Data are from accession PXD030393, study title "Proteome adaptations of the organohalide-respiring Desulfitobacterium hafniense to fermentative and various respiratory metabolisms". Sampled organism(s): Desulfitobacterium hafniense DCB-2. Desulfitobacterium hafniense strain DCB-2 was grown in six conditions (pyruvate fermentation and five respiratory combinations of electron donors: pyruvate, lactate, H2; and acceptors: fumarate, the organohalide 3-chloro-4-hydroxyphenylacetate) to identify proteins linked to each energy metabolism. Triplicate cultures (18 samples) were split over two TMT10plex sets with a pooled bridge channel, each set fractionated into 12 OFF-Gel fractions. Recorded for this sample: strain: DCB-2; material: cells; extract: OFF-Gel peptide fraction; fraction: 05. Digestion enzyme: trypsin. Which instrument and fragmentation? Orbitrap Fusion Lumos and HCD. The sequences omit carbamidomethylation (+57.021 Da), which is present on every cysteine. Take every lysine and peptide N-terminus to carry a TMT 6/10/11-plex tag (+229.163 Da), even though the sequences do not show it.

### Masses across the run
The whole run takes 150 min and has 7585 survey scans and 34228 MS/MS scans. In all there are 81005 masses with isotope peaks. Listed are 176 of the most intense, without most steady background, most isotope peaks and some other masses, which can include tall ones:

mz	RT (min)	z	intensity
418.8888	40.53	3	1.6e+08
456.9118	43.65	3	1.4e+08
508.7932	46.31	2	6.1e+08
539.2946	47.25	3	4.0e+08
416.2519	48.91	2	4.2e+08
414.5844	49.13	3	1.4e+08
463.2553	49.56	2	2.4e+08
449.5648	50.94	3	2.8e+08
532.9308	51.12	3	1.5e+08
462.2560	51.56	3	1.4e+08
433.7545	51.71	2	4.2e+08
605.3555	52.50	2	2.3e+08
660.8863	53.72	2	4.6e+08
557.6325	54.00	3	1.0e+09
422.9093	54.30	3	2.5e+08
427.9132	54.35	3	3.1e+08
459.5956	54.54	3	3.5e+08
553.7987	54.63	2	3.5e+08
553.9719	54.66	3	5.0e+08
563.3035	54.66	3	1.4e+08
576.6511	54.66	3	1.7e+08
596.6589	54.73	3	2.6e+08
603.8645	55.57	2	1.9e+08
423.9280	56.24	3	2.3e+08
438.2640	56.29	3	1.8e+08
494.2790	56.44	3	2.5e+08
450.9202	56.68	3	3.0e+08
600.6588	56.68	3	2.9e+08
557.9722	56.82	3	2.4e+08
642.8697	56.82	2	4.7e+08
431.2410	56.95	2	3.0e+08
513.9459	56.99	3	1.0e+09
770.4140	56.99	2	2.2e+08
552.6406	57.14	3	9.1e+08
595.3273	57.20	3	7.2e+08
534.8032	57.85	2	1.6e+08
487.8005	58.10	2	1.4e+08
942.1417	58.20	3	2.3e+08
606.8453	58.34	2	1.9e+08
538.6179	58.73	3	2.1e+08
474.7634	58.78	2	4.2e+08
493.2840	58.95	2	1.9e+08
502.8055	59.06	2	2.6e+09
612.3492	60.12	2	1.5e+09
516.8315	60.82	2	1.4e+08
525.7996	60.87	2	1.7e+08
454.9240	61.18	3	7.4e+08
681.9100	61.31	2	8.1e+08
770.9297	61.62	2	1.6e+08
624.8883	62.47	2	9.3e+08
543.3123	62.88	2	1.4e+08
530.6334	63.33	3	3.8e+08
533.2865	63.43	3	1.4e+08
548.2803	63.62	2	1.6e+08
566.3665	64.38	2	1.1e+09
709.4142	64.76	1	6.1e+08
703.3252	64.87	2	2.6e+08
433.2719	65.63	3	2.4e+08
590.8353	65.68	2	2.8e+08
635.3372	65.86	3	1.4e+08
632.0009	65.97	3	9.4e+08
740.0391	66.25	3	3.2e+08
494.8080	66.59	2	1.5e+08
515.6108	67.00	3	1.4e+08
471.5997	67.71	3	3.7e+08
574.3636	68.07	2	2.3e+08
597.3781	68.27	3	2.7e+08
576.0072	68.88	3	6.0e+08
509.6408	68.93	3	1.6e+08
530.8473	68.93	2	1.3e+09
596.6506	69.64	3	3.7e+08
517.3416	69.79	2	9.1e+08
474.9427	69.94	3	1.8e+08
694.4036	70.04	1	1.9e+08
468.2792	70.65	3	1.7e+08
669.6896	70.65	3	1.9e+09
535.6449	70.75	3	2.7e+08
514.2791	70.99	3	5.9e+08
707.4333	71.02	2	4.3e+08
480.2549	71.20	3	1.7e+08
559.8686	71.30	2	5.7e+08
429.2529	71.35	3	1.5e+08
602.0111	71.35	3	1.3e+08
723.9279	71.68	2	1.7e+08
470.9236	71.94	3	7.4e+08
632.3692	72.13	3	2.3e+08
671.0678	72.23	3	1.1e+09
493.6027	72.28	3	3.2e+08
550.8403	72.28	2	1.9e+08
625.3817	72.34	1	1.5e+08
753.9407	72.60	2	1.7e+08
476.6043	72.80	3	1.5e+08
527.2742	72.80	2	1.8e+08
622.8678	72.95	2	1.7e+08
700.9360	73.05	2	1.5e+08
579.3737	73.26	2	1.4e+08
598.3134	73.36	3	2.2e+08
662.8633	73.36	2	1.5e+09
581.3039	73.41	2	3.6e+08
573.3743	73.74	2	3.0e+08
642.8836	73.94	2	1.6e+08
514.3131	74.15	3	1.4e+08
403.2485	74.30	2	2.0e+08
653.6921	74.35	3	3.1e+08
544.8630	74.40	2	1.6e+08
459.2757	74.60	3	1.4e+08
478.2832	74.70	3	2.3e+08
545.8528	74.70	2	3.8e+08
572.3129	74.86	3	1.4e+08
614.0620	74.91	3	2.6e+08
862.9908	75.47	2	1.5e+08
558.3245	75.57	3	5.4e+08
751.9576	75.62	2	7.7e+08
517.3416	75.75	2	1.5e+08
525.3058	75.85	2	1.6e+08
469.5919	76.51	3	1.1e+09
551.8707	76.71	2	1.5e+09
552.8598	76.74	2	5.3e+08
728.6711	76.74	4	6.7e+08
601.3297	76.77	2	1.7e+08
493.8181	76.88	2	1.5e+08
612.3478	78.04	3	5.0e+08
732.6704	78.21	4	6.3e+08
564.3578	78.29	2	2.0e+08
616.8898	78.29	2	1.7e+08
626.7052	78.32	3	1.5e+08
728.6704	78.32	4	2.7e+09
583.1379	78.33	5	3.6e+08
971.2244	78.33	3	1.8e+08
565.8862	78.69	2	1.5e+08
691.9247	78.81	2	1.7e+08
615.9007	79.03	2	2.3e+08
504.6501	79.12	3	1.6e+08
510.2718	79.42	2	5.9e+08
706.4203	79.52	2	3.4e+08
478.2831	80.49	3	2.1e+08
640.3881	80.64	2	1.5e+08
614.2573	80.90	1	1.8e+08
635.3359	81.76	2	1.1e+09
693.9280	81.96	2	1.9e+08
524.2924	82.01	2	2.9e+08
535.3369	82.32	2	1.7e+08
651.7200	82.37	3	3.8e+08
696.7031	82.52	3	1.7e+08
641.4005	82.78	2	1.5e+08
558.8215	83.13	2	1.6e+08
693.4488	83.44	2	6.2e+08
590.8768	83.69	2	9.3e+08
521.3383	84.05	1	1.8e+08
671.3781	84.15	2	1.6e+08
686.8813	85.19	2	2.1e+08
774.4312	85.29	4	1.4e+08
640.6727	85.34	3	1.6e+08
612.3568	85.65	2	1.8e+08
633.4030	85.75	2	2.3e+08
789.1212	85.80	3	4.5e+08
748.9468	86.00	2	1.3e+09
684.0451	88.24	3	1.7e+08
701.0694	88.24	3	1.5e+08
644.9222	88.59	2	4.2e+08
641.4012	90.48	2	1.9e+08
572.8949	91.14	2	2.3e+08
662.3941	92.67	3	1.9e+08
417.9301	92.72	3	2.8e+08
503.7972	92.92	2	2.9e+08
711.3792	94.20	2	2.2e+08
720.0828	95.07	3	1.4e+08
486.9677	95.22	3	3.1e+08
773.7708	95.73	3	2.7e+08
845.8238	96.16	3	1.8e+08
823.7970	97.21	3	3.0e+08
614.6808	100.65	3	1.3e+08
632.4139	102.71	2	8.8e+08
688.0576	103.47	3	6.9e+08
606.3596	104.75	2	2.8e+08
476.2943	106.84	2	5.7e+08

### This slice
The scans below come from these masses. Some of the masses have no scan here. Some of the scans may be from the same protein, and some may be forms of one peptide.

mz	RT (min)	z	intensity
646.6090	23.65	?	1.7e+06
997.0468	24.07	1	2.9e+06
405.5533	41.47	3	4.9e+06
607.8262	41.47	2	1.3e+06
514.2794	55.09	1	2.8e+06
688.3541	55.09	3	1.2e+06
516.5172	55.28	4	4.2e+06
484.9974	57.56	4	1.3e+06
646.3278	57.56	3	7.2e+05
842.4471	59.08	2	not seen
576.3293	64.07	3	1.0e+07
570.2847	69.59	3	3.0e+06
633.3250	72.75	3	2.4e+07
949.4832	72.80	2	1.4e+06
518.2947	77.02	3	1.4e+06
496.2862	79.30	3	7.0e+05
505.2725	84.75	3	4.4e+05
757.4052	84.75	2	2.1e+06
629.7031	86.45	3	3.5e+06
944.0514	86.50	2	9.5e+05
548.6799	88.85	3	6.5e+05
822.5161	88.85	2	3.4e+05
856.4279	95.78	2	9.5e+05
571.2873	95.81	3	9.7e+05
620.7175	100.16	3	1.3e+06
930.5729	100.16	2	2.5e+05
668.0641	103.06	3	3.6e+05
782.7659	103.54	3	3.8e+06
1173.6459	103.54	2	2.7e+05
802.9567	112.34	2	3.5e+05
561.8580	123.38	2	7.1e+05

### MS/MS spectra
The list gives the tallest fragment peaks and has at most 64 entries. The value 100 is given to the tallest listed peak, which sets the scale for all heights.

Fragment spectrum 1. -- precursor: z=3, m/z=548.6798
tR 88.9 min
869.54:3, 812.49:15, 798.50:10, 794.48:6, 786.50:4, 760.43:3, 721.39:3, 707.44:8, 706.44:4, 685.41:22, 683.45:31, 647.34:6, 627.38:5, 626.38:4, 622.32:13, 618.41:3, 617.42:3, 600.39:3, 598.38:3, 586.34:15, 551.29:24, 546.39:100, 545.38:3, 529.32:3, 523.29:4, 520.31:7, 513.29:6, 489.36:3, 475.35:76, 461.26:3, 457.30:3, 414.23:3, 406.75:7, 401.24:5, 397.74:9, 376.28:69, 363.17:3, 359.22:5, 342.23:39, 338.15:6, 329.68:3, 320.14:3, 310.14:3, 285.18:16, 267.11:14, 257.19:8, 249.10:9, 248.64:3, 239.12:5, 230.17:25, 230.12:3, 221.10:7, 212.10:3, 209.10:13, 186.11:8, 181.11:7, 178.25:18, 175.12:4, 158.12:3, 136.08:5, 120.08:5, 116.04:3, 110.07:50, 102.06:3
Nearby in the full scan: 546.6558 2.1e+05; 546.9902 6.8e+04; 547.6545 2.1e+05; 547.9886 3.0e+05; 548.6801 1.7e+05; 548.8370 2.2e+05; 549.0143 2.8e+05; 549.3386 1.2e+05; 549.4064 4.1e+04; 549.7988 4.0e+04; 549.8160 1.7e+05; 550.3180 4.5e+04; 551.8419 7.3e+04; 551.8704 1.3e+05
Ions assigned: E immonium 102.06 | internal-AGT-H2O 212.10 | internal-AGT 230.12 | cleaved tag 230.17 | y(1) 376.28 | b(2) 457.30 | y(2) 475.35 | y(3) 546.39 | b(3) 586.34 | y(4) 617.42 | b(4) 685.41 | b(5) 798.50 | b(6) 869.54
Call: VQEVIAGTAAVK
Reliability: 99%
Protein: CoA-substrate-specific enzyme activase (Dhaf_2933, B8FYN3)

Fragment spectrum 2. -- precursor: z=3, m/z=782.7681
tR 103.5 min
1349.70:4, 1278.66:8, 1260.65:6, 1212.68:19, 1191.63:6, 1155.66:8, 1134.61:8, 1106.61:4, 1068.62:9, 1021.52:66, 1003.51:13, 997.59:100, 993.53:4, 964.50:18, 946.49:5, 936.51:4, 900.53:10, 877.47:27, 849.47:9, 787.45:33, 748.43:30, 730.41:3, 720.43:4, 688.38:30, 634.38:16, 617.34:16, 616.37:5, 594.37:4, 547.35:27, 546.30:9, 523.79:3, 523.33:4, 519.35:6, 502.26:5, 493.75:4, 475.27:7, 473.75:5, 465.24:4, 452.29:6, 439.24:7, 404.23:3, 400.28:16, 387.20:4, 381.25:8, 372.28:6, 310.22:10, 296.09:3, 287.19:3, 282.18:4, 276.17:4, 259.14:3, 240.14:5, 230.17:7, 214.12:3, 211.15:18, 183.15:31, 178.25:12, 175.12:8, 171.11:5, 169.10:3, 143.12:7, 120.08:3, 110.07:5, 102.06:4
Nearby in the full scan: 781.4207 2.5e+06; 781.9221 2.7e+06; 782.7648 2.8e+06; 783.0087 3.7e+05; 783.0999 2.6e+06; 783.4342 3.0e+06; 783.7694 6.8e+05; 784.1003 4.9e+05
Ions assigned: E immonium 102.06 | F immonium 120.08 | internal-GL-CO 143.12 | internal-AP 169.10 | internal-GL 171.11 | y(1) 175.12 | internal-PI-CO 183.15 | internal-PI 211.15 | internal-AAA 214.12 | cleaved tag 230.17 | y(2)-NH3 259.14 | y(2) 276.17 | internal-API 282.18 | b(1) 287.19 | internal-PIV 310.22 | a(2) 372.28 | internal-APIV 381.25 | y(3)-NH3 387.20 | b(2) 400.28 | y(3) 404.23 | internal-PIVAA 452.29 | y(4) 475.27 | a(3) 519.35 | internal-PIVAAA 523.33 | y(5) 546.30 | b(3) 547.35 | b(4)-H2O 616.37 | y(6) 617.34 | b(4) 634.38 | y(7) 688.38 | a(5) 720.43 | b(5)-H2O 730.41 | b(5) 748.43 | y(8) 787.45 | a(6) 849.47 | b(6) 877.47 | y(9) 900.53 | a(7) 936.51 | b(7)-H2O 946.49 | b(7) 964.50 | a(8) 993.53 | y(10) 997.59 | b(8)-H2O 1003.51 | b(8) 1021.52 | y(11) 1068.62 | a(9) 1106.61 | b(9) 1134.61 | y(12) 1155.66 | b(10) 1191.63 | y(13) 1212.68 | b(11)-H2O 1260.65 | b(11) 1278.66 | b(12) 1349.70
Call: GLFSNESGLGSAPIVAAAAQTR
Reliability: 99%
Protein: Amino acid carrier protein (Dhaf_4884, B8G0E2)

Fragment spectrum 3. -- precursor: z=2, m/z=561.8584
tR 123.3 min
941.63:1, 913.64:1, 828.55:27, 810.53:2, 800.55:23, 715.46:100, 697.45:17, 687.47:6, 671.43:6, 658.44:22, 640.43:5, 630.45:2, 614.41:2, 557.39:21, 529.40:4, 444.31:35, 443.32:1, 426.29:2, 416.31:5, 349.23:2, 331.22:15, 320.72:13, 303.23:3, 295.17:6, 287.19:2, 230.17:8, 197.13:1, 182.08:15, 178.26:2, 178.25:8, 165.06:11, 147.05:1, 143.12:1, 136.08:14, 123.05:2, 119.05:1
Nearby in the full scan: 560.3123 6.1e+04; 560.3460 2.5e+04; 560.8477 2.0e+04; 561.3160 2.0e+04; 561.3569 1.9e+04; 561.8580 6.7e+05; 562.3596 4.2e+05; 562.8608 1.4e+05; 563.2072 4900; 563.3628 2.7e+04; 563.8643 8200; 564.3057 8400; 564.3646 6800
Ions assigned: Y immonium 136.08 | y(1) 182.08 | cleaved tag 230.17 | y(2) 295.17 | a(1) 303.23 | b(1) 331.22 | a(2) 416.31 | b(2)-H2O 426.29 | b(2) 444.31 | a(3) 529.40 | b(3) 557.39 | a(4) 630.45 | b(4)-H2O 640.43 | b(4) 658.44 | a(5) 687.47 | b(5)-H2O 697.45 | b(5) 715.46 | a(6) 800.55 | b(6)-H2O 810.53 | b(6) 828.55 | a(7) 913.64 | b(7) 941.63
Call: TILTGLLY
Reliability: 99%
Protein: Transcriptional regulator, TetR family (Dhaf_4522, B8FWM5)

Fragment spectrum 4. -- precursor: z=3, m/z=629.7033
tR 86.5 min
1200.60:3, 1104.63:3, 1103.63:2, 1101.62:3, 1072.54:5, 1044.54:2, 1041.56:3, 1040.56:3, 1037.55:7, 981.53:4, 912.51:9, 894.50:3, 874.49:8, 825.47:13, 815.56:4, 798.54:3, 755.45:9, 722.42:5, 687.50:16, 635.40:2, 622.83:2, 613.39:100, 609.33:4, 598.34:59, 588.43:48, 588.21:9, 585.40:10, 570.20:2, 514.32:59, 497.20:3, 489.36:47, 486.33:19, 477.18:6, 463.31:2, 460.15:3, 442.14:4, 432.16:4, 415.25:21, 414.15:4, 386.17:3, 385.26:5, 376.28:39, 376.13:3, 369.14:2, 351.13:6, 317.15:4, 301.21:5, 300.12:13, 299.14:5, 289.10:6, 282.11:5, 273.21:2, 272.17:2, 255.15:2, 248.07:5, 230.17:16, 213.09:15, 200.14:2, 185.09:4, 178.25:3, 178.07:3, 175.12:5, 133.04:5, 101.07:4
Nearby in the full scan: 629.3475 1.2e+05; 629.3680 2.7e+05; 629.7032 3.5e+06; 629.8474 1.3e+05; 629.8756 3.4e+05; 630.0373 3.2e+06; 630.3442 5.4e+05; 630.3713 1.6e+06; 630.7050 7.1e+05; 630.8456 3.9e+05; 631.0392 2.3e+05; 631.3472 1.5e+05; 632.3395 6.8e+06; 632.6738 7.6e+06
Ions assigned: Q immonium 101.07 | C(cam) immonium 133.04 | internal-PD-CO 185.09 | internal-PD 213.09 | cleaved tag 230.17 | internal-SC 248.07 | a(1) 273.21 | internal-PDS-H2O 282.11 | internal-CQ 289.10 | internal-PDS 300.12 | b(1) 301.21 | internal-SCQ 376.13 | y(1) 376.28 | b(2) 415.25 | internal-PDSC 460.15 | a(3) 486.33 | y(2) 489.36 | b(3) 514.32 | a(4) 585.40 | internal-PDSCQ 588.21 | y(3) 588.43 | b(4) 613.39 | y(4) 687.50 | y(5)-NH3 798.54 | y(5) 815.56 | b(6) 825.47 | b(7)-H2O 894.50 | b(7) 912.51 | a(8) 1044.54 | b(8) 1072.54 | b(9) 1200.60
Call: ANVVPDSCQVVLK
Reliability: 99%
Protein: Dipeptidase (Dhaf_2770, B8FX75)

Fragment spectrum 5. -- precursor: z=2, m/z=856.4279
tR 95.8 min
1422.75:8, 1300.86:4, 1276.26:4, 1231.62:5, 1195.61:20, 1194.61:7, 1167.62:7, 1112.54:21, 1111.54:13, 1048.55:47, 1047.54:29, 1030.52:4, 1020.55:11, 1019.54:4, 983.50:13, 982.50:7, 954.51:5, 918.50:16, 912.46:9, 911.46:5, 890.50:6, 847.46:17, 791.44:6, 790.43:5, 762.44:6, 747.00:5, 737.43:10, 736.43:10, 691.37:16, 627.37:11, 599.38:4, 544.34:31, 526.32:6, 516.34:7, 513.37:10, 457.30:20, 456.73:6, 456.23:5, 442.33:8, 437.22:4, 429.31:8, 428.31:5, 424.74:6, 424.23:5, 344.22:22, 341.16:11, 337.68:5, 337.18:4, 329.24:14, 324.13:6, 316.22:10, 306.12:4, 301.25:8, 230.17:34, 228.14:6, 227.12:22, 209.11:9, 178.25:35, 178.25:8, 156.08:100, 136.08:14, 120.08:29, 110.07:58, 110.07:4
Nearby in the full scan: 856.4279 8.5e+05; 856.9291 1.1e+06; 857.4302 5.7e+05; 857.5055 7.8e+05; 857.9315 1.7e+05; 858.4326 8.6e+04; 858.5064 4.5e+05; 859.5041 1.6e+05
Ions assigned: H immonium 110.07 | F immonium 120.08 | Y immonium 136.08 | y(1) 156.08 | y(2)-H2O 209.11 | y(2) 227.12 | internal-LN 228.14 | cleaved tag 230.17 | a(1) 316.22 | y(3)-NH3 324.13 | y(3) 341.16 | b(1) 344.22 | a(2) 429.31 | y(4)-NH3 437.22 | b(2) 457.30 | a(3) 516.34 | b(3)-H2O 526.32 | b(3) 544.34 | b(4)-CH4SO 627.37 | b(4) 691.37 | b(5)-CH4SO 790.43 | b(6)-CH4SO 847.46 | b(6) 911.46 | b(7)-CH4SO 918.50 | a(7) 954.51 | b(7) 982.50 | b(8)-CH4SO 1047.54 | b(8) 1111.54 | b(9)-CH4SO 1194.61
Call: NLSM[+15.9949]YGAEFLNAH
Reliability: 99%
Protein: Transcriptional regulator, TetR family (Dhaf_4522, B8FWM5)

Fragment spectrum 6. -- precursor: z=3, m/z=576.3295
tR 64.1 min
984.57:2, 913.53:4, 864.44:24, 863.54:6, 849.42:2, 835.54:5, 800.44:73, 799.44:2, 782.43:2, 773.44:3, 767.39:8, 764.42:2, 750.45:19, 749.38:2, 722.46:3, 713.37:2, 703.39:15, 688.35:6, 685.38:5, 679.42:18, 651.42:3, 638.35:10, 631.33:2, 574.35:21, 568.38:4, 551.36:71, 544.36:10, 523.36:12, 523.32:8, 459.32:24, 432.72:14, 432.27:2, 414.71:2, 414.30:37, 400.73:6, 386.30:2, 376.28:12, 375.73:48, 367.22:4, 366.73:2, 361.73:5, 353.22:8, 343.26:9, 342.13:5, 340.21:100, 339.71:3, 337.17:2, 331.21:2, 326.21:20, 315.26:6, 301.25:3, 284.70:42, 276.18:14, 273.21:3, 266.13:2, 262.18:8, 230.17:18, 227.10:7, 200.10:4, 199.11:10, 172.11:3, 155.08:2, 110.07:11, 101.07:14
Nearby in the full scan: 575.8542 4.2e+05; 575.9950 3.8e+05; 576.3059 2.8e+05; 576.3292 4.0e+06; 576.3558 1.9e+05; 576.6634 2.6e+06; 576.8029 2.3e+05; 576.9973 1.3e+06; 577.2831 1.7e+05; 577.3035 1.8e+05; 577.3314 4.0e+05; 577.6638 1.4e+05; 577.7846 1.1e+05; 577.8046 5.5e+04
Ions assigned: Q immonium 101.07 | H immonium 110.07 | internal-QA-CO 172.11 | internal-PE-CO 199.11 | internal-QA 200.10 | internal-PE 227.10 | cleaved tag 230.17 | internal-HQ 266.13 | b(3)²⁺ 276.18 | a(1) 315.26 | b(4)-H2O²⁺ 331.21 | internal-AHQ 337.17 | b(4)²⁺ 340.21 | internal-PED 342.13 | b(1) 343.26 | b(5)-H2O²⁺ 366.73 | b(5)-NH3²⁺ 367.22 | b(5)²⁺ 375.73 | y(1) 376.28 | a(2) 386.30 | y(5)-CH4SO²⁺ 400.73 | b(2) 414.30 | b(6)²⁺ 432.27 | y(5)²⁺ 432.72 | y(2)-CH4SO 459.32 | y(2) 523.32 | a(3) 523.36 | b(3) 551.36 | y(3)-CH4SO 574.35 | y(3) 638.35 | a(4) 651.42 | b(4) 679.42 | y(4)-CH4SO 703.39 | a(5) 722.46 | y(4)-H2O 749.38 | b(5) 750.45 | y(4) 767.39 | y(5)-CH4SO 800.44 | a(6) 835.54 | b(6) 863.54 | y(5) 864.44 | y(6)-CH4SO 913.53 | y(7)-CH4SO 984.57
Call: IAHQALPEDM[+15.9949]K
Reliability: 99%
Protein: Transcriptional regulator, TetR family (Dhaf_4522, B8FWM5)

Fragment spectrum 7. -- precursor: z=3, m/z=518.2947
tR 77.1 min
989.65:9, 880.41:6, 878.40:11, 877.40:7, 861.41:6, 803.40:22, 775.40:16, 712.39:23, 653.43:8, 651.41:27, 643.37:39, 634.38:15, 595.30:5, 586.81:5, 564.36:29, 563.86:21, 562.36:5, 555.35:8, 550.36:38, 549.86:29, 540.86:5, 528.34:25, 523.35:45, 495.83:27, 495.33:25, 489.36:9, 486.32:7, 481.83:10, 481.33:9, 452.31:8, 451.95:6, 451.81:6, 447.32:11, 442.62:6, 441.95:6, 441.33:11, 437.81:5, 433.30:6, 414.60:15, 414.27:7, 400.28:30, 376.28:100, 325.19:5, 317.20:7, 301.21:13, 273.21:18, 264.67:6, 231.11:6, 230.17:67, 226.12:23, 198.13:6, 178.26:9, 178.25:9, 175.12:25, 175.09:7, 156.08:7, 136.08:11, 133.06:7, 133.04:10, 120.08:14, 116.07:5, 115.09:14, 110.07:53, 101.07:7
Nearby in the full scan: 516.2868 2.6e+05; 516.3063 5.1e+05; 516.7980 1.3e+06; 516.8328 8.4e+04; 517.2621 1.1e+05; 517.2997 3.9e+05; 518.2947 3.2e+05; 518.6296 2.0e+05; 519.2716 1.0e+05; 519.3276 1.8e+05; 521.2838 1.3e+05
Ions assigned: Q immonium 101.07 | F immonium 120.08 | C(cam) immonium 133.04 | cleaved tag 230.17 | a(1) 273.21 | b(1) 301.21 | y(1) 376.28 | b(2) 400.28 | y(2) 523.35 | b(3) 528.34 | y(3)-NH3 634.38 | b(4) 643.37 | y(3) 651.41 | a(5) 775.40 | b(5) 803.40
Call: AVQDCVQFK
Reliability: 99%
Protein: Dipeptidase (Dhaf_2770, B8FX75)

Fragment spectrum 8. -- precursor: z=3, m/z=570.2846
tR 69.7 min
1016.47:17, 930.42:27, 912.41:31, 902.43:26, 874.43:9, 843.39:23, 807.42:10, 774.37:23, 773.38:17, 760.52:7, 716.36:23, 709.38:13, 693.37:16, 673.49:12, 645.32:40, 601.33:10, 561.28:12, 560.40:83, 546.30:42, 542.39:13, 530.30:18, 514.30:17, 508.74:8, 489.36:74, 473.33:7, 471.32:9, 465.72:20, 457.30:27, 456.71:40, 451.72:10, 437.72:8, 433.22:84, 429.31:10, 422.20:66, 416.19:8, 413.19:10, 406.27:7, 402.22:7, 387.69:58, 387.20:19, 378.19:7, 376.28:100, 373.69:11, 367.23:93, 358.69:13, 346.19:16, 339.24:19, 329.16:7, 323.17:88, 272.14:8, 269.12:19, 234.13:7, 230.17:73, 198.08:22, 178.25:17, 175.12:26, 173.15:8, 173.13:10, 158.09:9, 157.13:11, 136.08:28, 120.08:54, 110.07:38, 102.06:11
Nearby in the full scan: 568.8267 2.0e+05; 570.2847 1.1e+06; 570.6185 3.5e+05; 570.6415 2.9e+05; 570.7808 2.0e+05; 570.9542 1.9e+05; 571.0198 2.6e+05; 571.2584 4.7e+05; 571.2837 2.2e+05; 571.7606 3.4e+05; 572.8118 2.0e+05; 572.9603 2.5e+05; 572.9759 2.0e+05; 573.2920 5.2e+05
Ions assigned: E immonium 102.06 | H immonium 110.07 | F immonium 120.08 | y(1)-NH3 158.09 | y(1) 175.12 | cleaved tag 230.17 | y(2)-NH3 272.14 | y(3)-NH3 329.16 | a(1) 339.24 | y(3) 346.19 | b(4)²⁺ 358.69 | b(1) 367.23 | b(5)-H2O²⁺ 378.19 | b(5)²⁺ 387.20 | y(4)-NH3 416.19 | y(4) 433.22 | b(6)²⁺ 451.72 | b(7)²⁺ 508.74 | b(2) 514.30 | y(5) 546.30 | b(3) 601.33 | y(6) 693.37 | b(4) 716.36 | b(5) 773.38 | y(7) 807.42 | a(6) 874.43 | b(6) 902.43 | b(7) 1016.47
Call: HFSN[+0.9840]GENFISGNR
Reliability: 99%
Protein: CoA-substrate-specific enzyme activase (Dhaf_2933, B8FYN3)

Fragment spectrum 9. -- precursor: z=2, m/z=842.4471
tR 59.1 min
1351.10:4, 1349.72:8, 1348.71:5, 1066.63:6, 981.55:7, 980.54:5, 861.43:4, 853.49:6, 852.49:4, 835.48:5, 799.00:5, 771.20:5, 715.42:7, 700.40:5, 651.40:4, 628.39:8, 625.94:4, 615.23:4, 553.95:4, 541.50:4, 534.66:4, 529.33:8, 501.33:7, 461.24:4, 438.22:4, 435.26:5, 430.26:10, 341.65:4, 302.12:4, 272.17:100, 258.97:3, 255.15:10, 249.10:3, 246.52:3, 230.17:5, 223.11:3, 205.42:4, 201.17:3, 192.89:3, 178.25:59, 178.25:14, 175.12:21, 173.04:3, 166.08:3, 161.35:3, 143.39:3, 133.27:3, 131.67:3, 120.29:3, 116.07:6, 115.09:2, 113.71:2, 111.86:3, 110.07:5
Ions assigned: H immonium 110.07 | y(1) 175.12 | cleaved tag 230.17 | y(2)-NH3 255.15 | y(2) 272.17 | b(2) 430.26 | a(3) 501.33 | b(3) 529.33 | b(4) 628.39 | b(5) 715.42 | b(6) 852.49 | b(7) 980.54 | b(7)+i 981.55 | b(11)-CH4SO 1348.71 | b(11)-CH4SO+i 1349.72
Call: AEVVSHQIM[+15.9949]GDPR
Reliability: 99%
Protein: Oxidoreductase FAD/NAD(P)-binding domain protein (Dhaf_4015, B8FT09)

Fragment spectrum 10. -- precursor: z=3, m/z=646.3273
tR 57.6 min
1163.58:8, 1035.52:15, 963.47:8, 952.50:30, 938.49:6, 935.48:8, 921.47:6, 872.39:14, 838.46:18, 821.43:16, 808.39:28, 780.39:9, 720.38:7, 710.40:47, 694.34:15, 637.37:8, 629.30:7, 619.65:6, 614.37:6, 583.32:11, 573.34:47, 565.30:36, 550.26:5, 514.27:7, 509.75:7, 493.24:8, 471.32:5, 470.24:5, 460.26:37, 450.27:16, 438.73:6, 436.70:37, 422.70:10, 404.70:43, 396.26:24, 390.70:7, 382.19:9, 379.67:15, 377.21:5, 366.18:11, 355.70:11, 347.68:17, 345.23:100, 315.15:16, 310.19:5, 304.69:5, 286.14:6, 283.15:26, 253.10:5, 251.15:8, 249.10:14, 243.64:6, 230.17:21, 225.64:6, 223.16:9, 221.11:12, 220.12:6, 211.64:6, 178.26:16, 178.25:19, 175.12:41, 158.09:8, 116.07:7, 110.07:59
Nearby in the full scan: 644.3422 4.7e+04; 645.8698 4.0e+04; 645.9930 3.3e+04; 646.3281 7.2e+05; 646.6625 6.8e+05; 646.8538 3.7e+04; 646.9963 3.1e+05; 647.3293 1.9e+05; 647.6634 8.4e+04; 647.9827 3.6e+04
Ions assigned: H immonium 110.07 | y(1)-NH3 158.09 | y(1) 175.12 | internal-HI-CO 223.16 | cleaved tag 230.17 | internal-HI 251.15 | internal-HD 253.10 | internal-IDG 286.14 | b(3)²⁺ 315.15 | y(3) 345.23 | y(6)²⁺ 355.70 | internal-HID 366.18 | b(1) 377.21 | b(4)²⁺ 379.67 | b(5)²⁺ 436.70 | b(2)-CH4SO 450.27 | y(4) 460.26 | internal-NLNQ 470.24 | b(6)²⁺ 493.24 | b(2) 514.27 | b(7)²⁺ 550.26 | b(3)-CH4SO 565.30 | y(5) 573.34 | b(3) 629.30 | b(4)-CH4SO 694.34 | y(6) 710.40 | b(5)-CH4SO 808.39 | y(7)-NH3 821.43 | y(7) 838.46 | b(5) 872.39 | b(6)-CH4SO 921.47 | y(8)-NH3 935.48 | y(8) 952.50 | b(7)-CH4SO 1035.52 | b(8)-CH4SO 1163.58
Call: M[+15.9949]HDENLNQHIDGLR
Reliability: 99%
Protein: Dipeptidase (Dhaf_2770, B8FX75)

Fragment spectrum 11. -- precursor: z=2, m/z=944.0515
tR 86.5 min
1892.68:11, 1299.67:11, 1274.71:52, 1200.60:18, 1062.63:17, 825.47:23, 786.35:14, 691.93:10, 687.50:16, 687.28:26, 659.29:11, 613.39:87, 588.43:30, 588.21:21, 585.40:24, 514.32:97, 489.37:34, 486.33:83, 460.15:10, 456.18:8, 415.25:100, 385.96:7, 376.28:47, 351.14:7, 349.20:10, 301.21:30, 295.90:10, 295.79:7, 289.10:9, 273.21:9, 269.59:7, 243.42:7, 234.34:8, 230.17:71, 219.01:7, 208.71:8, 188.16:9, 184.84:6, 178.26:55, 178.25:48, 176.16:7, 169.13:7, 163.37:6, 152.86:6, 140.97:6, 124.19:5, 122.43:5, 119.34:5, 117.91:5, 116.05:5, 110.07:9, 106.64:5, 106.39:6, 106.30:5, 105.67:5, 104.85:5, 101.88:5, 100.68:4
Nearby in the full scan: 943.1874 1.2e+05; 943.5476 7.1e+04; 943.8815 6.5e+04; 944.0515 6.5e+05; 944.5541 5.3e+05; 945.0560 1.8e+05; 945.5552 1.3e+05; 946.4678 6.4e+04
Same neutral mass as scan 4, at another charge and at about the same time. Shared peaks include that scan's b(3), b(4), b(6), b(9), y(1), y(2), y(3) and y(4).
Ions assigned: cleaved tag 230.17 | a(1) 273.21 | internal-CQ 289.10 | b(1) 301.21 | y(1) 376.28 | b(2) 415.25 | internal-PDSC 460.15 | a(3) 486.33 | y(2) 489.37 | b(3) 514.32 | a(4) 585.40 | internal-PDSCQ 588.21 | y(3) 588.43 | b(4) 613.39 | internal-PDSCQV 687.28 | y(4) 687.50 | b(6) 825.47 | y(7) 1062.63 | b(9) 1200.60 | y(9) 1274.71 | b(10) 1299.67
Call: ANVVPDSCQVVLK
Reliability: 99%
Protein: Dipeptidase (Dhaf_2770, B8FX75)

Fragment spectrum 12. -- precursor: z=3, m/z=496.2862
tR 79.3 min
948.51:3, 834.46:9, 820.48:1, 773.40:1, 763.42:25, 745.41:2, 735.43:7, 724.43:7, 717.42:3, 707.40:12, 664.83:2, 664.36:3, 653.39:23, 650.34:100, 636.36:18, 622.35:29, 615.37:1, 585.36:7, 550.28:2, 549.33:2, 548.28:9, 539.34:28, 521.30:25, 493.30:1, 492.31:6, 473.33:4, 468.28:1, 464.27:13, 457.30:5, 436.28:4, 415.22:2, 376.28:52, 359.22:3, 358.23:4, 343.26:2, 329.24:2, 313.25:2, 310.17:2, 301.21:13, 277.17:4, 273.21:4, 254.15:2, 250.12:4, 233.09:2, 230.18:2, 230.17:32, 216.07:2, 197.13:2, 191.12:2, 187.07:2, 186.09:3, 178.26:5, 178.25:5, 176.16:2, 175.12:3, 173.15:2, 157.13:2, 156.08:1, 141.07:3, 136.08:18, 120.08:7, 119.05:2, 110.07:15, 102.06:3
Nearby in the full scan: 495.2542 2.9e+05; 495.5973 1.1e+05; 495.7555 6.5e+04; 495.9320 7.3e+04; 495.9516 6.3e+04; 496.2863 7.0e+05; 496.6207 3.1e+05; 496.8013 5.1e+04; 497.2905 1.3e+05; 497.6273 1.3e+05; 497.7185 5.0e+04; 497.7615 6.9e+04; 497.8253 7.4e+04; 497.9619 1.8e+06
Ions assigned: E immonium 102.06 | Y immonium 136.08 | internal-AN 186.09 | internal-GE 187.07 | cleaved tag 230.17 | a(1) 273.21 | b(1) 301.21 | y(1) 376.28 | a(2) 436.28 | b(2) 464.27 | a(3) 493.30 | b(3) 521.30 | y(2) 539.34 | a(4) 622.35 | y(3)-NH3 636.36 | b(4) 650.34 | y(3) 653.39 | y(4)-NH3 707.40 | y(4) 724.43 | a(5) 735.43 | b(5)-H2O 745.41 | b(5) 763.42 | y(5)-NH3 820.48 | b(6) 834.46 | b(7) 948.51
Call: AYGELANYK
Reliability: 99%
Protein: CoA-substrate-specific enzyme activase (Dhaf_2933, B8FYN3)

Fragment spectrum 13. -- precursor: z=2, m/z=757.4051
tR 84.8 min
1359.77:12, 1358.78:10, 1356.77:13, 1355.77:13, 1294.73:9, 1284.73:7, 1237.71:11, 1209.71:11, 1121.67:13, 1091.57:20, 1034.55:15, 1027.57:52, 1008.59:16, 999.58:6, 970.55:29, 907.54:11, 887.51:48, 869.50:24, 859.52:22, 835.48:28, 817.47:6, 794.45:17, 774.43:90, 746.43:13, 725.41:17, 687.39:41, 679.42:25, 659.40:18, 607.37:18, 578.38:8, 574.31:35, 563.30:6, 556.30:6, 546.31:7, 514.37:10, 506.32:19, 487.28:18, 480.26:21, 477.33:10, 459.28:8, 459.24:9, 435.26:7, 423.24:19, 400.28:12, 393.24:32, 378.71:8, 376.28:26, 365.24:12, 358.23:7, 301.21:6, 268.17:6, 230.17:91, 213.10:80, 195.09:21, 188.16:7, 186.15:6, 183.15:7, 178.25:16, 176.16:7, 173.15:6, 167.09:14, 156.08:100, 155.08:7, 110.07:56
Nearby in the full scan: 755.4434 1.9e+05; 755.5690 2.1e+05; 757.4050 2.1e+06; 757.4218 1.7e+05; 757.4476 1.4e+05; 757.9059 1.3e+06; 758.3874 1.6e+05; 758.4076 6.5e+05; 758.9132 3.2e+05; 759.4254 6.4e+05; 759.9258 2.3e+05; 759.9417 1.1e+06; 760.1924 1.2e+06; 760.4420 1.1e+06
Ions assigned: H immonium 110.07 | internal-GP 155.08 | y(1) 156.08 | y(2)-H2O 195.09 | y(2) 213.10 | cleaved tag 230.17 | internal-GPL 268.17 | b(1) 301.21 | b(2) 358.23 | y(4) 423.24 | a(3) 459.28 | y(5) 480.26 | b(3) 487.28 | a(4) 546.31 | b(4)-H2O 556.30 | y(6)-CH4SO 563.30 | b(4) 574.31 | a(5) 659.40 | b(5) 687.39 | p-CH4SO²⁺ 725.41 | a(6) 746.43 | b(6) 774.43 | a(7) 859.52 | b(7)-H2O 869.50 | b(7) 887.51 | b(8)-CH4SO 970.55 | b(9)-CH4SO 1027.57 | b(8) 1034.55 | b(9) 1091.57 | b(11)-CH4SO 1237.71 | b(12)-CH4SO 1294.73
Call: AGESLSLM[+15.9949]GPLGH
Reliability: 99%
Protein: Oxidoreductase FAD/NAD(P)-binding domain protein (Dhaf_4015, B8FT09)

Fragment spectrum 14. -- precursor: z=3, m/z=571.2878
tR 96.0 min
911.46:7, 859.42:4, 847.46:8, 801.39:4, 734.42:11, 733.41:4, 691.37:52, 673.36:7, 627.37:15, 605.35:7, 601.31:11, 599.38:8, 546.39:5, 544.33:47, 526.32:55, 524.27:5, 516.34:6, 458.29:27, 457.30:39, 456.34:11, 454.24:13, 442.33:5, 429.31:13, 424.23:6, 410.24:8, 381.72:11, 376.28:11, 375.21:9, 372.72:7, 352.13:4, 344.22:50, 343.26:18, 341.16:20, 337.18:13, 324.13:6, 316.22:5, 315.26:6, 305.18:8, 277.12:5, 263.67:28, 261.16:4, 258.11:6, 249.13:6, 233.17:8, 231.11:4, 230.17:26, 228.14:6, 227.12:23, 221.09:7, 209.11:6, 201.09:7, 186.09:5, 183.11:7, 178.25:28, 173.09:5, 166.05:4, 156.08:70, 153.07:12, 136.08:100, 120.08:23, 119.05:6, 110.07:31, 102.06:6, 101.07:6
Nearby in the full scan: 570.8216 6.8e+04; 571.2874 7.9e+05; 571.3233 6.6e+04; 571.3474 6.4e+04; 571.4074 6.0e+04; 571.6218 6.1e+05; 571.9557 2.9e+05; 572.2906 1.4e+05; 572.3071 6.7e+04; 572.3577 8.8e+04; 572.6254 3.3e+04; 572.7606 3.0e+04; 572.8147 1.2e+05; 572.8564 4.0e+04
The same neutral mass as scan 5, at another charge and at about the same time. The peaks in common include scan 5's b(1), b(2), b(3), b(4), b(6), y(1), y(2) and y(3).
Ions assigned: E immonium 102.06 | H immonium 110.07 | F immonium 120.08 | Y immonium 136.08 | y(1) 156.08 | internal-AE-CO 173.09 | internal-NA 186.09 | internal-AE 201.09 | y(2)-H2O 209.11 | internal-YG 221.09 | y(2) 227.12 | internal-LN 228.14 | cleaved tag 230.17 | internal-FL-CO 233.17 | internal-EF-CO 249.13 | internal-GAE 258.11 | internal-FL 261.16 | internal-EF 277.12 | a(1) 316.22 | y(3)-NH3 324.13 | y(3) 341.16 | b(1) 344.22 | internal-FLN 375.21 | a(2) 429.31 | y(4) 454.24 | b(2) 457.30 | a(3) 516.34 | b(3)-H2O 526.32 | b(3) 544.33 | y(5) 601.31 | b(4)-CH4SO 627.37 | b(4)-H2O 673.36 | b(4) 691.37 | y(7) 801.39 | b(6)-CH4SO 847.46 | b(6) 911.46
Call: NLSM[+15.9949]YGAEFLNAH
Reliability: 99%
Protein: Transcriptional regulator, TetR family (Dhaf_4522, B8FWM5)

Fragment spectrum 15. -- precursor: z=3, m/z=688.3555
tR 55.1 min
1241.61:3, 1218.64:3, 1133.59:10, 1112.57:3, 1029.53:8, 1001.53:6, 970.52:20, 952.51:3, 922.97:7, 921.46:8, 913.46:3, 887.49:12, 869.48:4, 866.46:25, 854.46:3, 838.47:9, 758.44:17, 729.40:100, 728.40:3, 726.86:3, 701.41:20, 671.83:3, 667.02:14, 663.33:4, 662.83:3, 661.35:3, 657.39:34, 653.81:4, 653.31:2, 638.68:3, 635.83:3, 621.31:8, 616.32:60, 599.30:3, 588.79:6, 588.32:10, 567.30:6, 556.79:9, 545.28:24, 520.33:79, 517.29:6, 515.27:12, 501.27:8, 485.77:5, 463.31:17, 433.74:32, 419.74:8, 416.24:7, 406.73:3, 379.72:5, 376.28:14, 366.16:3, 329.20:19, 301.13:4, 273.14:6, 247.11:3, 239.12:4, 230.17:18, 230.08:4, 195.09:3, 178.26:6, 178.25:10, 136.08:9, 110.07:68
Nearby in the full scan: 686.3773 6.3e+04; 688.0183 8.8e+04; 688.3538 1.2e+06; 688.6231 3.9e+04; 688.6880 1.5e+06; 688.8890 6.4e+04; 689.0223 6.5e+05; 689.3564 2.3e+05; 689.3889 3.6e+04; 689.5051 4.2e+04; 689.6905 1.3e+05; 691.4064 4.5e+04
Ions assigned: H immonium 110.07 | Y immonium 136.08 | internal-HG 195.09 | cleaved tag 230.17 | internal-TH 239.12 | internal-HY-CO 273.14 | internal-HY 301.13 | y(4)²⁺ 329.20 | y(1) 376.28 | y(5)²⁺ 379.72 | b(2) 416.24 | b(6)²⁺ 433.74 | y(2) 463.31 | b(7)²⁺ 515.27 | a(3) 517.29 | y(3) 520.33 | b(3) 545.28 | y(8)-CH4SO²⁺ 567.30 | a(4) 588.32 | b(8)²⁺ 588.79 | y(8)²⁺ 599.30 | b(4) 616.32 | b(9)²⁺ 653.31 | b(9)²⁺+i 653.81 | y(4) 657.39 | p-CH4SO³⁺ 667.02 | a(5) 701.41 | b(5) 729.40 | y(5) 758.44 | a(6) 838.47 | b(6) 866.46 | y(6)-H2O 869.48 | y(6) 887.49 | y(7)-CH4SO 970.52 | a(7) 1001.53 | b(7) 1029.53 | b(8)-CH4SO 1112.57 | y(8)-CH4SO 1133.59 | b(9)-CH4SO 1241.61
Call: GEEALHYM[+15.9949]ETHGSK
Reliability: 99%
Protein: CoA-substrate-specific enzyme activase (Dhaf_2933, B8FYN3)

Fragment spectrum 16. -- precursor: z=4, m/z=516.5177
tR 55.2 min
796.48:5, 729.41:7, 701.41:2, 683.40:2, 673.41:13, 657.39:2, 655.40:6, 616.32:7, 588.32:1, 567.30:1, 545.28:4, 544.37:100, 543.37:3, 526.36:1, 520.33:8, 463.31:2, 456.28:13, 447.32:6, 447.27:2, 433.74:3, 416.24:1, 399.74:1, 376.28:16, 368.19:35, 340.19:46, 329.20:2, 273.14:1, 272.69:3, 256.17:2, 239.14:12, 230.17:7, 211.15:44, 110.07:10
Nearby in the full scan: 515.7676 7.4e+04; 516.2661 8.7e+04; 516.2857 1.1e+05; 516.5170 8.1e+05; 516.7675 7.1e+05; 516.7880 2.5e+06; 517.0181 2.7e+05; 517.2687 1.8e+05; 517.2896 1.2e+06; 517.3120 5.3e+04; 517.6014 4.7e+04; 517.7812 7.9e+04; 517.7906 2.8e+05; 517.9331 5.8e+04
Same neutral mass as scan 15, in a different charge state and at about the same time. Shared peaks include scan 15's b(4), b(5), b(6)²⁺, y(1), y(2), y(3), y(4) and y(4)²⁺.
Ions assigned: H immonium 110.07 | cleaved tag 230.17 | y(4)²⁺ 329.20 | y(1) 376.28 | b(2) 416.24 | b(6)²⁺ 433.74 | y(2) 463.31 | y(3) 520.33 | b(3) 545.28 | a(4) 588.32 | b(4) 616.32 | y(4) 657.39 | a(5) 701.41 | b(5) 729.41
Call: GEEALHYM[+15.9949]ETHGSK
Reliability: 99%
Protein: CoA-substrate-specific enzyme activase (Dhaf_2933, B8FYN3)

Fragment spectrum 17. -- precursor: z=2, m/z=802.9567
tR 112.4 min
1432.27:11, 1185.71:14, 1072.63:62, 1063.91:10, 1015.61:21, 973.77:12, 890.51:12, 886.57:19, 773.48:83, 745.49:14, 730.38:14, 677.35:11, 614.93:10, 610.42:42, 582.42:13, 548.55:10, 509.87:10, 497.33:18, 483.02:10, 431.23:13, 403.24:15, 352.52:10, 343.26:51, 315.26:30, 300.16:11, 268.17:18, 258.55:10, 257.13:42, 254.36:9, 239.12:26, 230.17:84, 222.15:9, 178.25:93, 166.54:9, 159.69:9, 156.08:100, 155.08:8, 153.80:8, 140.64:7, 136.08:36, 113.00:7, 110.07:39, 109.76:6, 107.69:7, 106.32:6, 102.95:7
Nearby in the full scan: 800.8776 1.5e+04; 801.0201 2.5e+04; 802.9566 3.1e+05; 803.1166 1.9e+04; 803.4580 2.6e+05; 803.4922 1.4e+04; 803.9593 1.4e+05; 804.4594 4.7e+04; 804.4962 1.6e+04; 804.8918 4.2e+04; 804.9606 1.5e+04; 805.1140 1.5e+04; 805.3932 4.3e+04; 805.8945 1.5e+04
Ions assigned: H immonium 110.07 | Y immonium 136.08 | internal-PG 155.08 | y(1) 156.08 | cleaved tag 230.17 | y(2)-H2O 239.12 | y(2) 257.13 | internal-PGL 268.17 | internal-IEG 300.16 | a(1) 315.26 | b(1) 343.26 | internal-PGLY 431.23 | b(3) 497.33 | a(4) 582.42 | b(4) 610.42 | a(5) 745.49 | b(5) 773.48 | b(6) 886.57 | b(7) 1015.61 | b(8) 1072.63
Call: LPGLYIEGIYTH
Reliability: 99%
Protein: Alanine racemase (Dhaf_1342, B8G280)

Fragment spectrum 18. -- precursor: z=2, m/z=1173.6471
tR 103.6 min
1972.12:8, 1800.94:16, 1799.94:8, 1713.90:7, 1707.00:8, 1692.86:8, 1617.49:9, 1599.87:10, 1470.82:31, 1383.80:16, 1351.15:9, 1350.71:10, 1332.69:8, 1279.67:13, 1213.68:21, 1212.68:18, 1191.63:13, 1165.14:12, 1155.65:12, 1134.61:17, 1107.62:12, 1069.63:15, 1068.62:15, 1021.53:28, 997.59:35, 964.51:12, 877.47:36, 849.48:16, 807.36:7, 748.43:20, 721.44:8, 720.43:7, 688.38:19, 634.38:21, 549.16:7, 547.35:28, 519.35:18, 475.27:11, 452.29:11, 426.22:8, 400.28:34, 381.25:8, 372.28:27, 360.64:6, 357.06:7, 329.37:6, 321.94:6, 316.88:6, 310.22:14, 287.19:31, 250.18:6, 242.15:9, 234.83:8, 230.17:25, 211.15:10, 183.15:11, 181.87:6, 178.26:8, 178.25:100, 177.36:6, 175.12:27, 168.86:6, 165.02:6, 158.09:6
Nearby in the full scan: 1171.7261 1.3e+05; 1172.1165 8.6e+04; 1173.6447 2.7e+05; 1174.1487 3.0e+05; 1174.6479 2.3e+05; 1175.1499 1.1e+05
Same neutral mass as scan 2, in a different charge state and at about the same time. Shared peaks include scan 2's b(10), y(1), y(4), y(7), y(10), y(11), y(12) and y(13).
Ions assigned: y(1)-NH3 158.09 | y(1) 175.12 | internal-PI-CO 183.15 | internal-PI 211.15 | cleaved tag 230.17 | internal-VAA 242.15 | b(1) 287.19 | internal-PIV 310.22 | a(2) 372.28 | internal-APIV 381.25 | b(2) 400.28 | internal-PIVAA 452.29 | y(4) 475.27 | a(3) 519.35 | b(3) 547.35 | b(4) 634.38 | y(7) 688.38 | a(5) 720.43 | b(5) 748.43 | a(6) 849.48 | b(6) 877.47 | b(7) 964.51 | y(10) 997.59 | b(8) 1021.53 | y(11) 1068.62 | y(11)+i 1069.63 | b(9) 1134.61 | y(12) 1155.65 | p-NH3²⁺ 1165.14 | b(10) 1191.63 | y(13) 1212.68 | y(13)+i 1213.68 | y(19) 1799.94 | y(19)+i 1800.94
Call: GLFSNESGLGSAPIVAAAAQTR
Reliability: 99%
Protein: Amino acid carrier protein (Dhaf_4884, B8G0E2)

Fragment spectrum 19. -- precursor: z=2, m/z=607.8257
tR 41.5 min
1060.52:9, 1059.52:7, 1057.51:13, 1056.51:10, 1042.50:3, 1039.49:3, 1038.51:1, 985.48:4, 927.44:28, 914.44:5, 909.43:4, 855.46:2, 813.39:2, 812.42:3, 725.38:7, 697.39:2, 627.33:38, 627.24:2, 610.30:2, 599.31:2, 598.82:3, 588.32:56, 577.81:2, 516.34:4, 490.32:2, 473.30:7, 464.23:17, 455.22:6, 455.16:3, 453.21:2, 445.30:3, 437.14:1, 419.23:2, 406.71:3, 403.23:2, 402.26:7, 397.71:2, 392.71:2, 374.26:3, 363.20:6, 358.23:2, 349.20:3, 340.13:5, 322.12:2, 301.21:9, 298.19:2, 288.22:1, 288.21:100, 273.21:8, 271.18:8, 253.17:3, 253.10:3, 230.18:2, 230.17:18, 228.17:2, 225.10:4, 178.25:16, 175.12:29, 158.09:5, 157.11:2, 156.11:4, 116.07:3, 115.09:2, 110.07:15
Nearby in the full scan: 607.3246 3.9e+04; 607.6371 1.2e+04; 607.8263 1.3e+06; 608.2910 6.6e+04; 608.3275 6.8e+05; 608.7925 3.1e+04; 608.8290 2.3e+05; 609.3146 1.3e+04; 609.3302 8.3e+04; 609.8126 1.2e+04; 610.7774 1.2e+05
Ions assigned: H immonium 110.07 | y(1)-H2O 157.11 | y(1)-NH3 158.09 | y(1) 175.12 | internal-HS 225.10 | cleaved tag 230.17 | internal-DH 253.10 | y(2)-NH3 271.18 | a(1) 273.21 | y(2) 288.21 | b(1) 301.21 | internal-DHS-H2O 322.12 | internal-DHS 340.13 | b(5)²⁺ 363.20 | a(2) 374.26 | b(6)-H2O²⁺ 397.71 | b(2) 402.26 | y(3) 403.23 | b(6)²⁺ 406.71 | a(3) 445.30 | internal-HSDL 453.21 | internal-DHSD 455.16 | b(7)-H2O²⁺ 455.22 | b(7)²⁺ 464.23 | b(3) 473.30 | b(4) 588.32 | p-H2O²⁺ 598.82 | p-NH3²⁺ 599.31 | y(5)-NH3 610.30 | y(5) 627.33 | a(5) 697.39 | b(5) 725.38 | b(6) 812.42 | y(7) 813.39 | b(7)-H2O 909.43 | y(8) 914.44 | b(7) 927.44
Call: ATADHSDLR
Reliability: 99%
Protein: Alanine racemase (Dhaf_1342, B8G280)

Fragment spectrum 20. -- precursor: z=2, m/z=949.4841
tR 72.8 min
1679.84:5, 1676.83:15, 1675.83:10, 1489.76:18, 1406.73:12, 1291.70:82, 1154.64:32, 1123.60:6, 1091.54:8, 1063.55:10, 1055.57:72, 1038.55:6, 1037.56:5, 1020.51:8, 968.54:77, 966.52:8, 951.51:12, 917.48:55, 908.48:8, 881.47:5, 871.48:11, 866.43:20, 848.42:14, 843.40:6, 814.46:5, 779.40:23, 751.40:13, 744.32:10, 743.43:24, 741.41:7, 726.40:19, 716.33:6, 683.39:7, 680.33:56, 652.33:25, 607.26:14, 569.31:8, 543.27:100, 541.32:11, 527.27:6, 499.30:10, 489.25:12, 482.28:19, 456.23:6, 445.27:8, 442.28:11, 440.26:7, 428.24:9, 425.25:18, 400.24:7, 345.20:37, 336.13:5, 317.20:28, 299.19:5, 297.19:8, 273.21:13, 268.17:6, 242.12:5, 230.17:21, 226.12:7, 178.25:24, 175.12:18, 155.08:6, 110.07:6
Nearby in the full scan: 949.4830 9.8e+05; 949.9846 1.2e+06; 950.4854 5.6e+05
Ions assigned: H immonium 110.07 | internal-PG 155.08 | y(1) 175.12 | internal-PGA 226.12 | cleaved tag 230.17 | internal-SPG 242.12 | internal-PGI 268.17 | a(1) 317.20 | b(1) 345.20 | y(4)-NH3 425.25 | b(2)-CH4SO 428.24 | y(4) 442.28 | internal-PFGPG 456.23 | y(5)-NH3 482.28 | y(5) 499.30 | internal-PGAPFG 527.27 | b(3)-CH4SO 543.27 | y(12)-NH3²⁺ 569.31 | b(3) 607.26 | b(4)-CH4SO 680.33 | a(4) 716.33 | y(7)-NH3 726.40 | y(7) 743.43 | b(4) 744.32 | b(5)-CH4SO 779.40 | y(8) 814.46 | b(5) 843.40 | b(6)-CH4SO 866.43 | y(9) 871.48 | p-CH4SO²⁺ 917.48 | y(10)-NH3 951.51 | y(10) 968.54 | b(8)-CH4SO 1020.51 | y(11)-H2O 1037.56 | y(11)-NH3 1038.55 | y(11) 1055.57 | b(9)-CH4SO 1091.54 | y(12) 1154.64 | y(13) 1291.70 | y(14) 1406.73 | y(15)-CH4SO 1489.76
Call: DM[+15.9949]DHVSPGAPFGPGIR
Reliability: 99%
Protein: Dipeptidase (Dhaf_2770, B8FX75)

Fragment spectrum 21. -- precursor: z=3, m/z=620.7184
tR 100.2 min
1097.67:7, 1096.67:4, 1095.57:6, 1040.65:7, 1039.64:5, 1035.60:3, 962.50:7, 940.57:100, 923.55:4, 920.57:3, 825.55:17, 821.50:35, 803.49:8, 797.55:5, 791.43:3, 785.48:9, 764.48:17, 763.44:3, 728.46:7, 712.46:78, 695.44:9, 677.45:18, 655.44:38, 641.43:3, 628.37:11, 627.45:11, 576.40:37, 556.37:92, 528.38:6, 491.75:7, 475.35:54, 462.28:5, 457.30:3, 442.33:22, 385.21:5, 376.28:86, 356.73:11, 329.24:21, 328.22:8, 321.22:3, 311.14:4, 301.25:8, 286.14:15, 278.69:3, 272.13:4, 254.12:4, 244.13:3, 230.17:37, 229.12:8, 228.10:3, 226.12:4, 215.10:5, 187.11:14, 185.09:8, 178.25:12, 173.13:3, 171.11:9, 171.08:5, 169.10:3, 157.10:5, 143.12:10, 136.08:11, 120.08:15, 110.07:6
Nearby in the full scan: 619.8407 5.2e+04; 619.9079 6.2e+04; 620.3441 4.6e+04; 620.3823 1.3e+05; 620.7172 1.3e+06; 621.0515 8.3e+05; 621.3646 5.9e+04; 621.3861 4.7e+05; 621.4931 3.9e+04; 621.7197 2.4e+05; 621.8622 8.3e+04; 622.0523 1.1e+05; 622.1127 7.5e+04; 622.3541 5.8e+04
Ions assigned: internal-GL-CO 143.12 | internal-VG 157.10 | internal-GL 171.11 | internal-DV-CO 187.11 | internal-DV 215.10 | internal-VGS-H2O 226.12 | internal-LD 229.12 | cleaved tag 230.17 | internal-VGS 244.13 | internal-DVG 272.13 | internal-GLD 286.14 | a(1) 301.25 | b(1) 329.24 | y(1) 376.28 | internal-VGLD 385.21 | b(2) 442.33 | y(2) 475.35 | a(3) 528.38 | b(3) 556.37 | y(3) 576.40 | a(4) 627.45 | b(4) 655.44 | y(4) 677.45 | b(5)-NH3 695.44 | b(5) 712.46 | y(5) 764.48 | a(6) 797.55 | y(6)-H2O 803.49 | y(6) 821.50 | b(6) 825.55 | y(7) 920.57 | b(7)-NH3 923.55 | b(7) 940.57 | y(8) 1035.60 | b(8) 1039.64 | b(8)+i 1040.65 | b(9) 1096.67
Call: VLNVGLDVGSTTVK
Reliability: 99%
Protein: CoA-substrate-specific enzyme activase (Dhaf_2933, B8FYN3)

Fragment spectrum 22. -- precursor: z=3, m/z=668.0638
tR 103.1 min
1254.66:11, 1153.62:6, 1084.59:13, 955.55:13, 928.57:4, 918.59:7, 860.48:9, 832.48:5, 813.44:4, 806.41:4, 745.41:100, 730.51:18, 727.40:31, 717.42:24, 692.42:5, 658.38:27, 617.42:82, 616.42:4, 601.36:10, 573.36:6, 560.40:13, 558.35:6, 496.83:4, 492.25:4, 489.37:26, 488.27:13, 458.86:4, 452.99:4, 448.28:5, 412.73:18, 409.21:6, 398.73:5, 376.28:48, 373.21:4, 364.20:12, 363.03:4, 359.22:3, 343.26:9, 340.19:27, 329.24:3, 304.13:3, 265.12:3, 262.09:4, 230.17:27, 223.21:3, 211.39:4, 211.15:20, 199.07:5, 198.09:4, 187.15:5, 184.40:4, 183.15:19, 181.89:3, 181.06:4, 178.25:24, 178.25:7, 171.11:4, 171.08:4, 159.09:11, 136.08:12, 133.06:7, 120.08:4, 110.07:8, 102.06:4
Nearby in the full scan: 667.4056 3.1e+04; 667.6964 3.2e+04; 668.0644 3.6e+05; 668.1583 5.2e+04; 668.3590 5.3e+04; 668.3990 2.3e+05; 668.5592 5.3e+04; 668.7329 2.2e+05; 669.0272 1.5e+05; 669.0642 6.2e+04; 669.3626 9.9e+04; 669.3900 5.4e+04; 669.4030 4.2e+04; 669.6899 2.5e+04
Ions assigned: E immonium 102.06 | internal-LG 171.11 | internal-PL-CO 183.15 | internal-PL 211.15 | cleaved tag 230.17 | internal-PLE 340.19 | y(1) 376.28 | b(3) 488.27 | y(2) 489.37 | y(3) 560.40 | a(4) 573.36 | b(4) 601.36 | y(4) 617.42 | b(5) 658.38 | y(12)-H2O²⁺ 692.42 | a(6) 717.42 | b(6)-H2O 727.40 | y(5) 730.51 | b(6) 745.41 | y(7) 918.59 | b(8) 955.55 | b(9) 1084.59 | b(10)-H2O 1153.62 | b(11)-H2O 1254.66
Call: GSNLGSPLESTIGALK
Reliability: 99%
Protein: CoA-substrate-specific enzyme activase (Dhaf_2933, B8FYN3)

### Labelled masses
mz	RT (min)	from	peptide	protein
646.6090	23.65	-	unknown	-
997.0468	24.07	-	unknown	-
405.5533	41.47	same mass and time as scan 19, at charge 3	ATADHSDLR	Alanine racemase (B8G280)
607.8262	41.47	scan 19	ATADHSDLR	Alanine racemase (B8G280)
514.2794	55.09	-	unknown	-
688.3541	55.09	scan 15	GEEALHYM[+15.9949]ETHGSK	CoA-substrate-specific enzyme activase (B8FYN3)
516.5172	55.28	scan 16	GEEALHYM[+15.9949]ETHGSK	CoA-substrate-specific enzyme activase (B8FYN3)
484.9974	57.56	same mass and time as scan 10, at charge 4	M[+15.9949]HDENLNQHIDGLR	Dipeptidase (B8FX75)
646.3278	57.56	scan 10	M[+15.9949]HDENLNQHIDGLR	Dipeptidase (B8FX75)
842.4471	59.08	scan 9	AEVVSHQIM[+15.9949]GDPR	Oxidoreductase FAD/NAD(P)-binding domain protein (B8FT09)
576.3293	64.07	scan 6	IAHQALPEDM[+15.9949]K	Transcriptional regulator, TetR family (B8FWM5)
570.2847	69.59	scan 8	HFSN[+0.9840]GENFISGNR	CoA-substrate-specific enzyme activase (B8FYN3)
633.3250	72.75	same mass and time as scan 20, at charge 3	DM[+15.9949]DHVSPGAPFGPGIR	Dipeptidase (B8FX75)
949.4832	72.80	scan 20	DM[+15.9949]DHVSPGAPFGPGIR	Dipeptidase (B8FX75)
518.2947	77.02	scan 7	AVQDCVQFK	Dipeptidase (B8FX75)
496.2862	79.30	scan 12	AYGELANYK	CoA-substrate-specific enzyme activase (B8FYN3)
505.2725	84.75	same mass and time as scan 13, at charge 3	AGESLSLM[+15.9949]GPLGH	Oxidoreductase FAD/NAD(P)-binding domain protein (B8FT09)
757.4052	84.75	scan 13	AGESLSLM[+15.9949]GPLGH	Oxidoreductase FAD/NAD(P)-binding domain protein (B8FT09)
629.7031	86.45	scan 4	ANVVPDSCQVVLK	Dipeptidase (B8FX75)
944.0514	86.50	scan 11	ANVVPDSCQVVLK	Dipeptidase (B8FX75)
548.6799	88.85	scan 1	VQEVIAGTAAVK	CoA-substrate-specific enzyme activase (B8FYN3)
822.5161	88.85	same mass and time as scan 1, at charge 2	VQEVIAGTAAVK	CoA-substrate-specific enzyme activase (B8FYN3)
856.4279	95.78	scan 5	NLSM[+15.9949]YGAEFLNAH	Transcriptional regulator, TetR family (B8FWM5)
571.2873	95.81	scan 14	NLSM[+15.9949]YGAEFLNAH	Transcriptional regulator, TetR family (B8FWM5)
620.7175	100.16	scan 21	VLNVGLDVGSTTVK	CoA-substrate-specific enzyme activase (B8FYN3)
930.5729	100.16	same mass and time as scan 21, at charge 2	VLNVGLDVGSTTVK	CoA-substrate-specific enzyme activase (B8FYN3)
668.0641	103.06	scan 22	GSNLGSPLESTIGALK	CoA-substrate-specific enzyme activase (B8FYN3)
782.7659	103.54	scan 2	GLFSNESGLGSAPIVAAAAQTR	Amino acid carrier protein (B8G0E2)
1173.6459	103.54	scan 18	GLFSNESGLGSAPIVAAAAQTR	Amino acid carrier protein (B8G0E2)
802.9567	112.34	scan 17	LPGLYIEGIYTH	Alanine racemase (B8G280)
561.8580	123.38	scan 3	TILTGLLY	Transcriptional regulator, TetR family (B8FWM5)

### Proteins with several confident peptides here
- Scans 1, 8, 12, 15, 16, 21 and 22: 6 peptides of CoA-substrate-specific enzyme activase (Dhaf_2933, B8FYN3). These scans cover residues 4-17, 80-91, 348-363, 619-631, 827-835 and 842-855 of its 1415 residues.
- Scans 3, 5, 6 and 14: 3 peptides of Transcriptional regulator, TetR family (Dhaf_4522, B8FWM5). These scans cover residues 84-96, 104-114 and 184-191 of its 191 residues.
- Scans 4, 7, 10, 11 and 20: 4 peptides of Dipeptidase (Dhaf_2770, B8FX75). These scans cover residues 1-14, 20-28, 32-47 and 212-224 of its 467 residues.
- Scans 9 and 13: 2 peptides of Oxidoreductase FAD/NAD(P)-binding domain protein (Dhaf_4015, B8FT09). These scans cover residues 5-17 and 86-98 of its 273 residues.
- Scans 17 and 19: 2 peptides of Alanine racemase (Dhaf_1342, B8G280). These scans cover residues 151-162 and 164-172 of its 370 residues.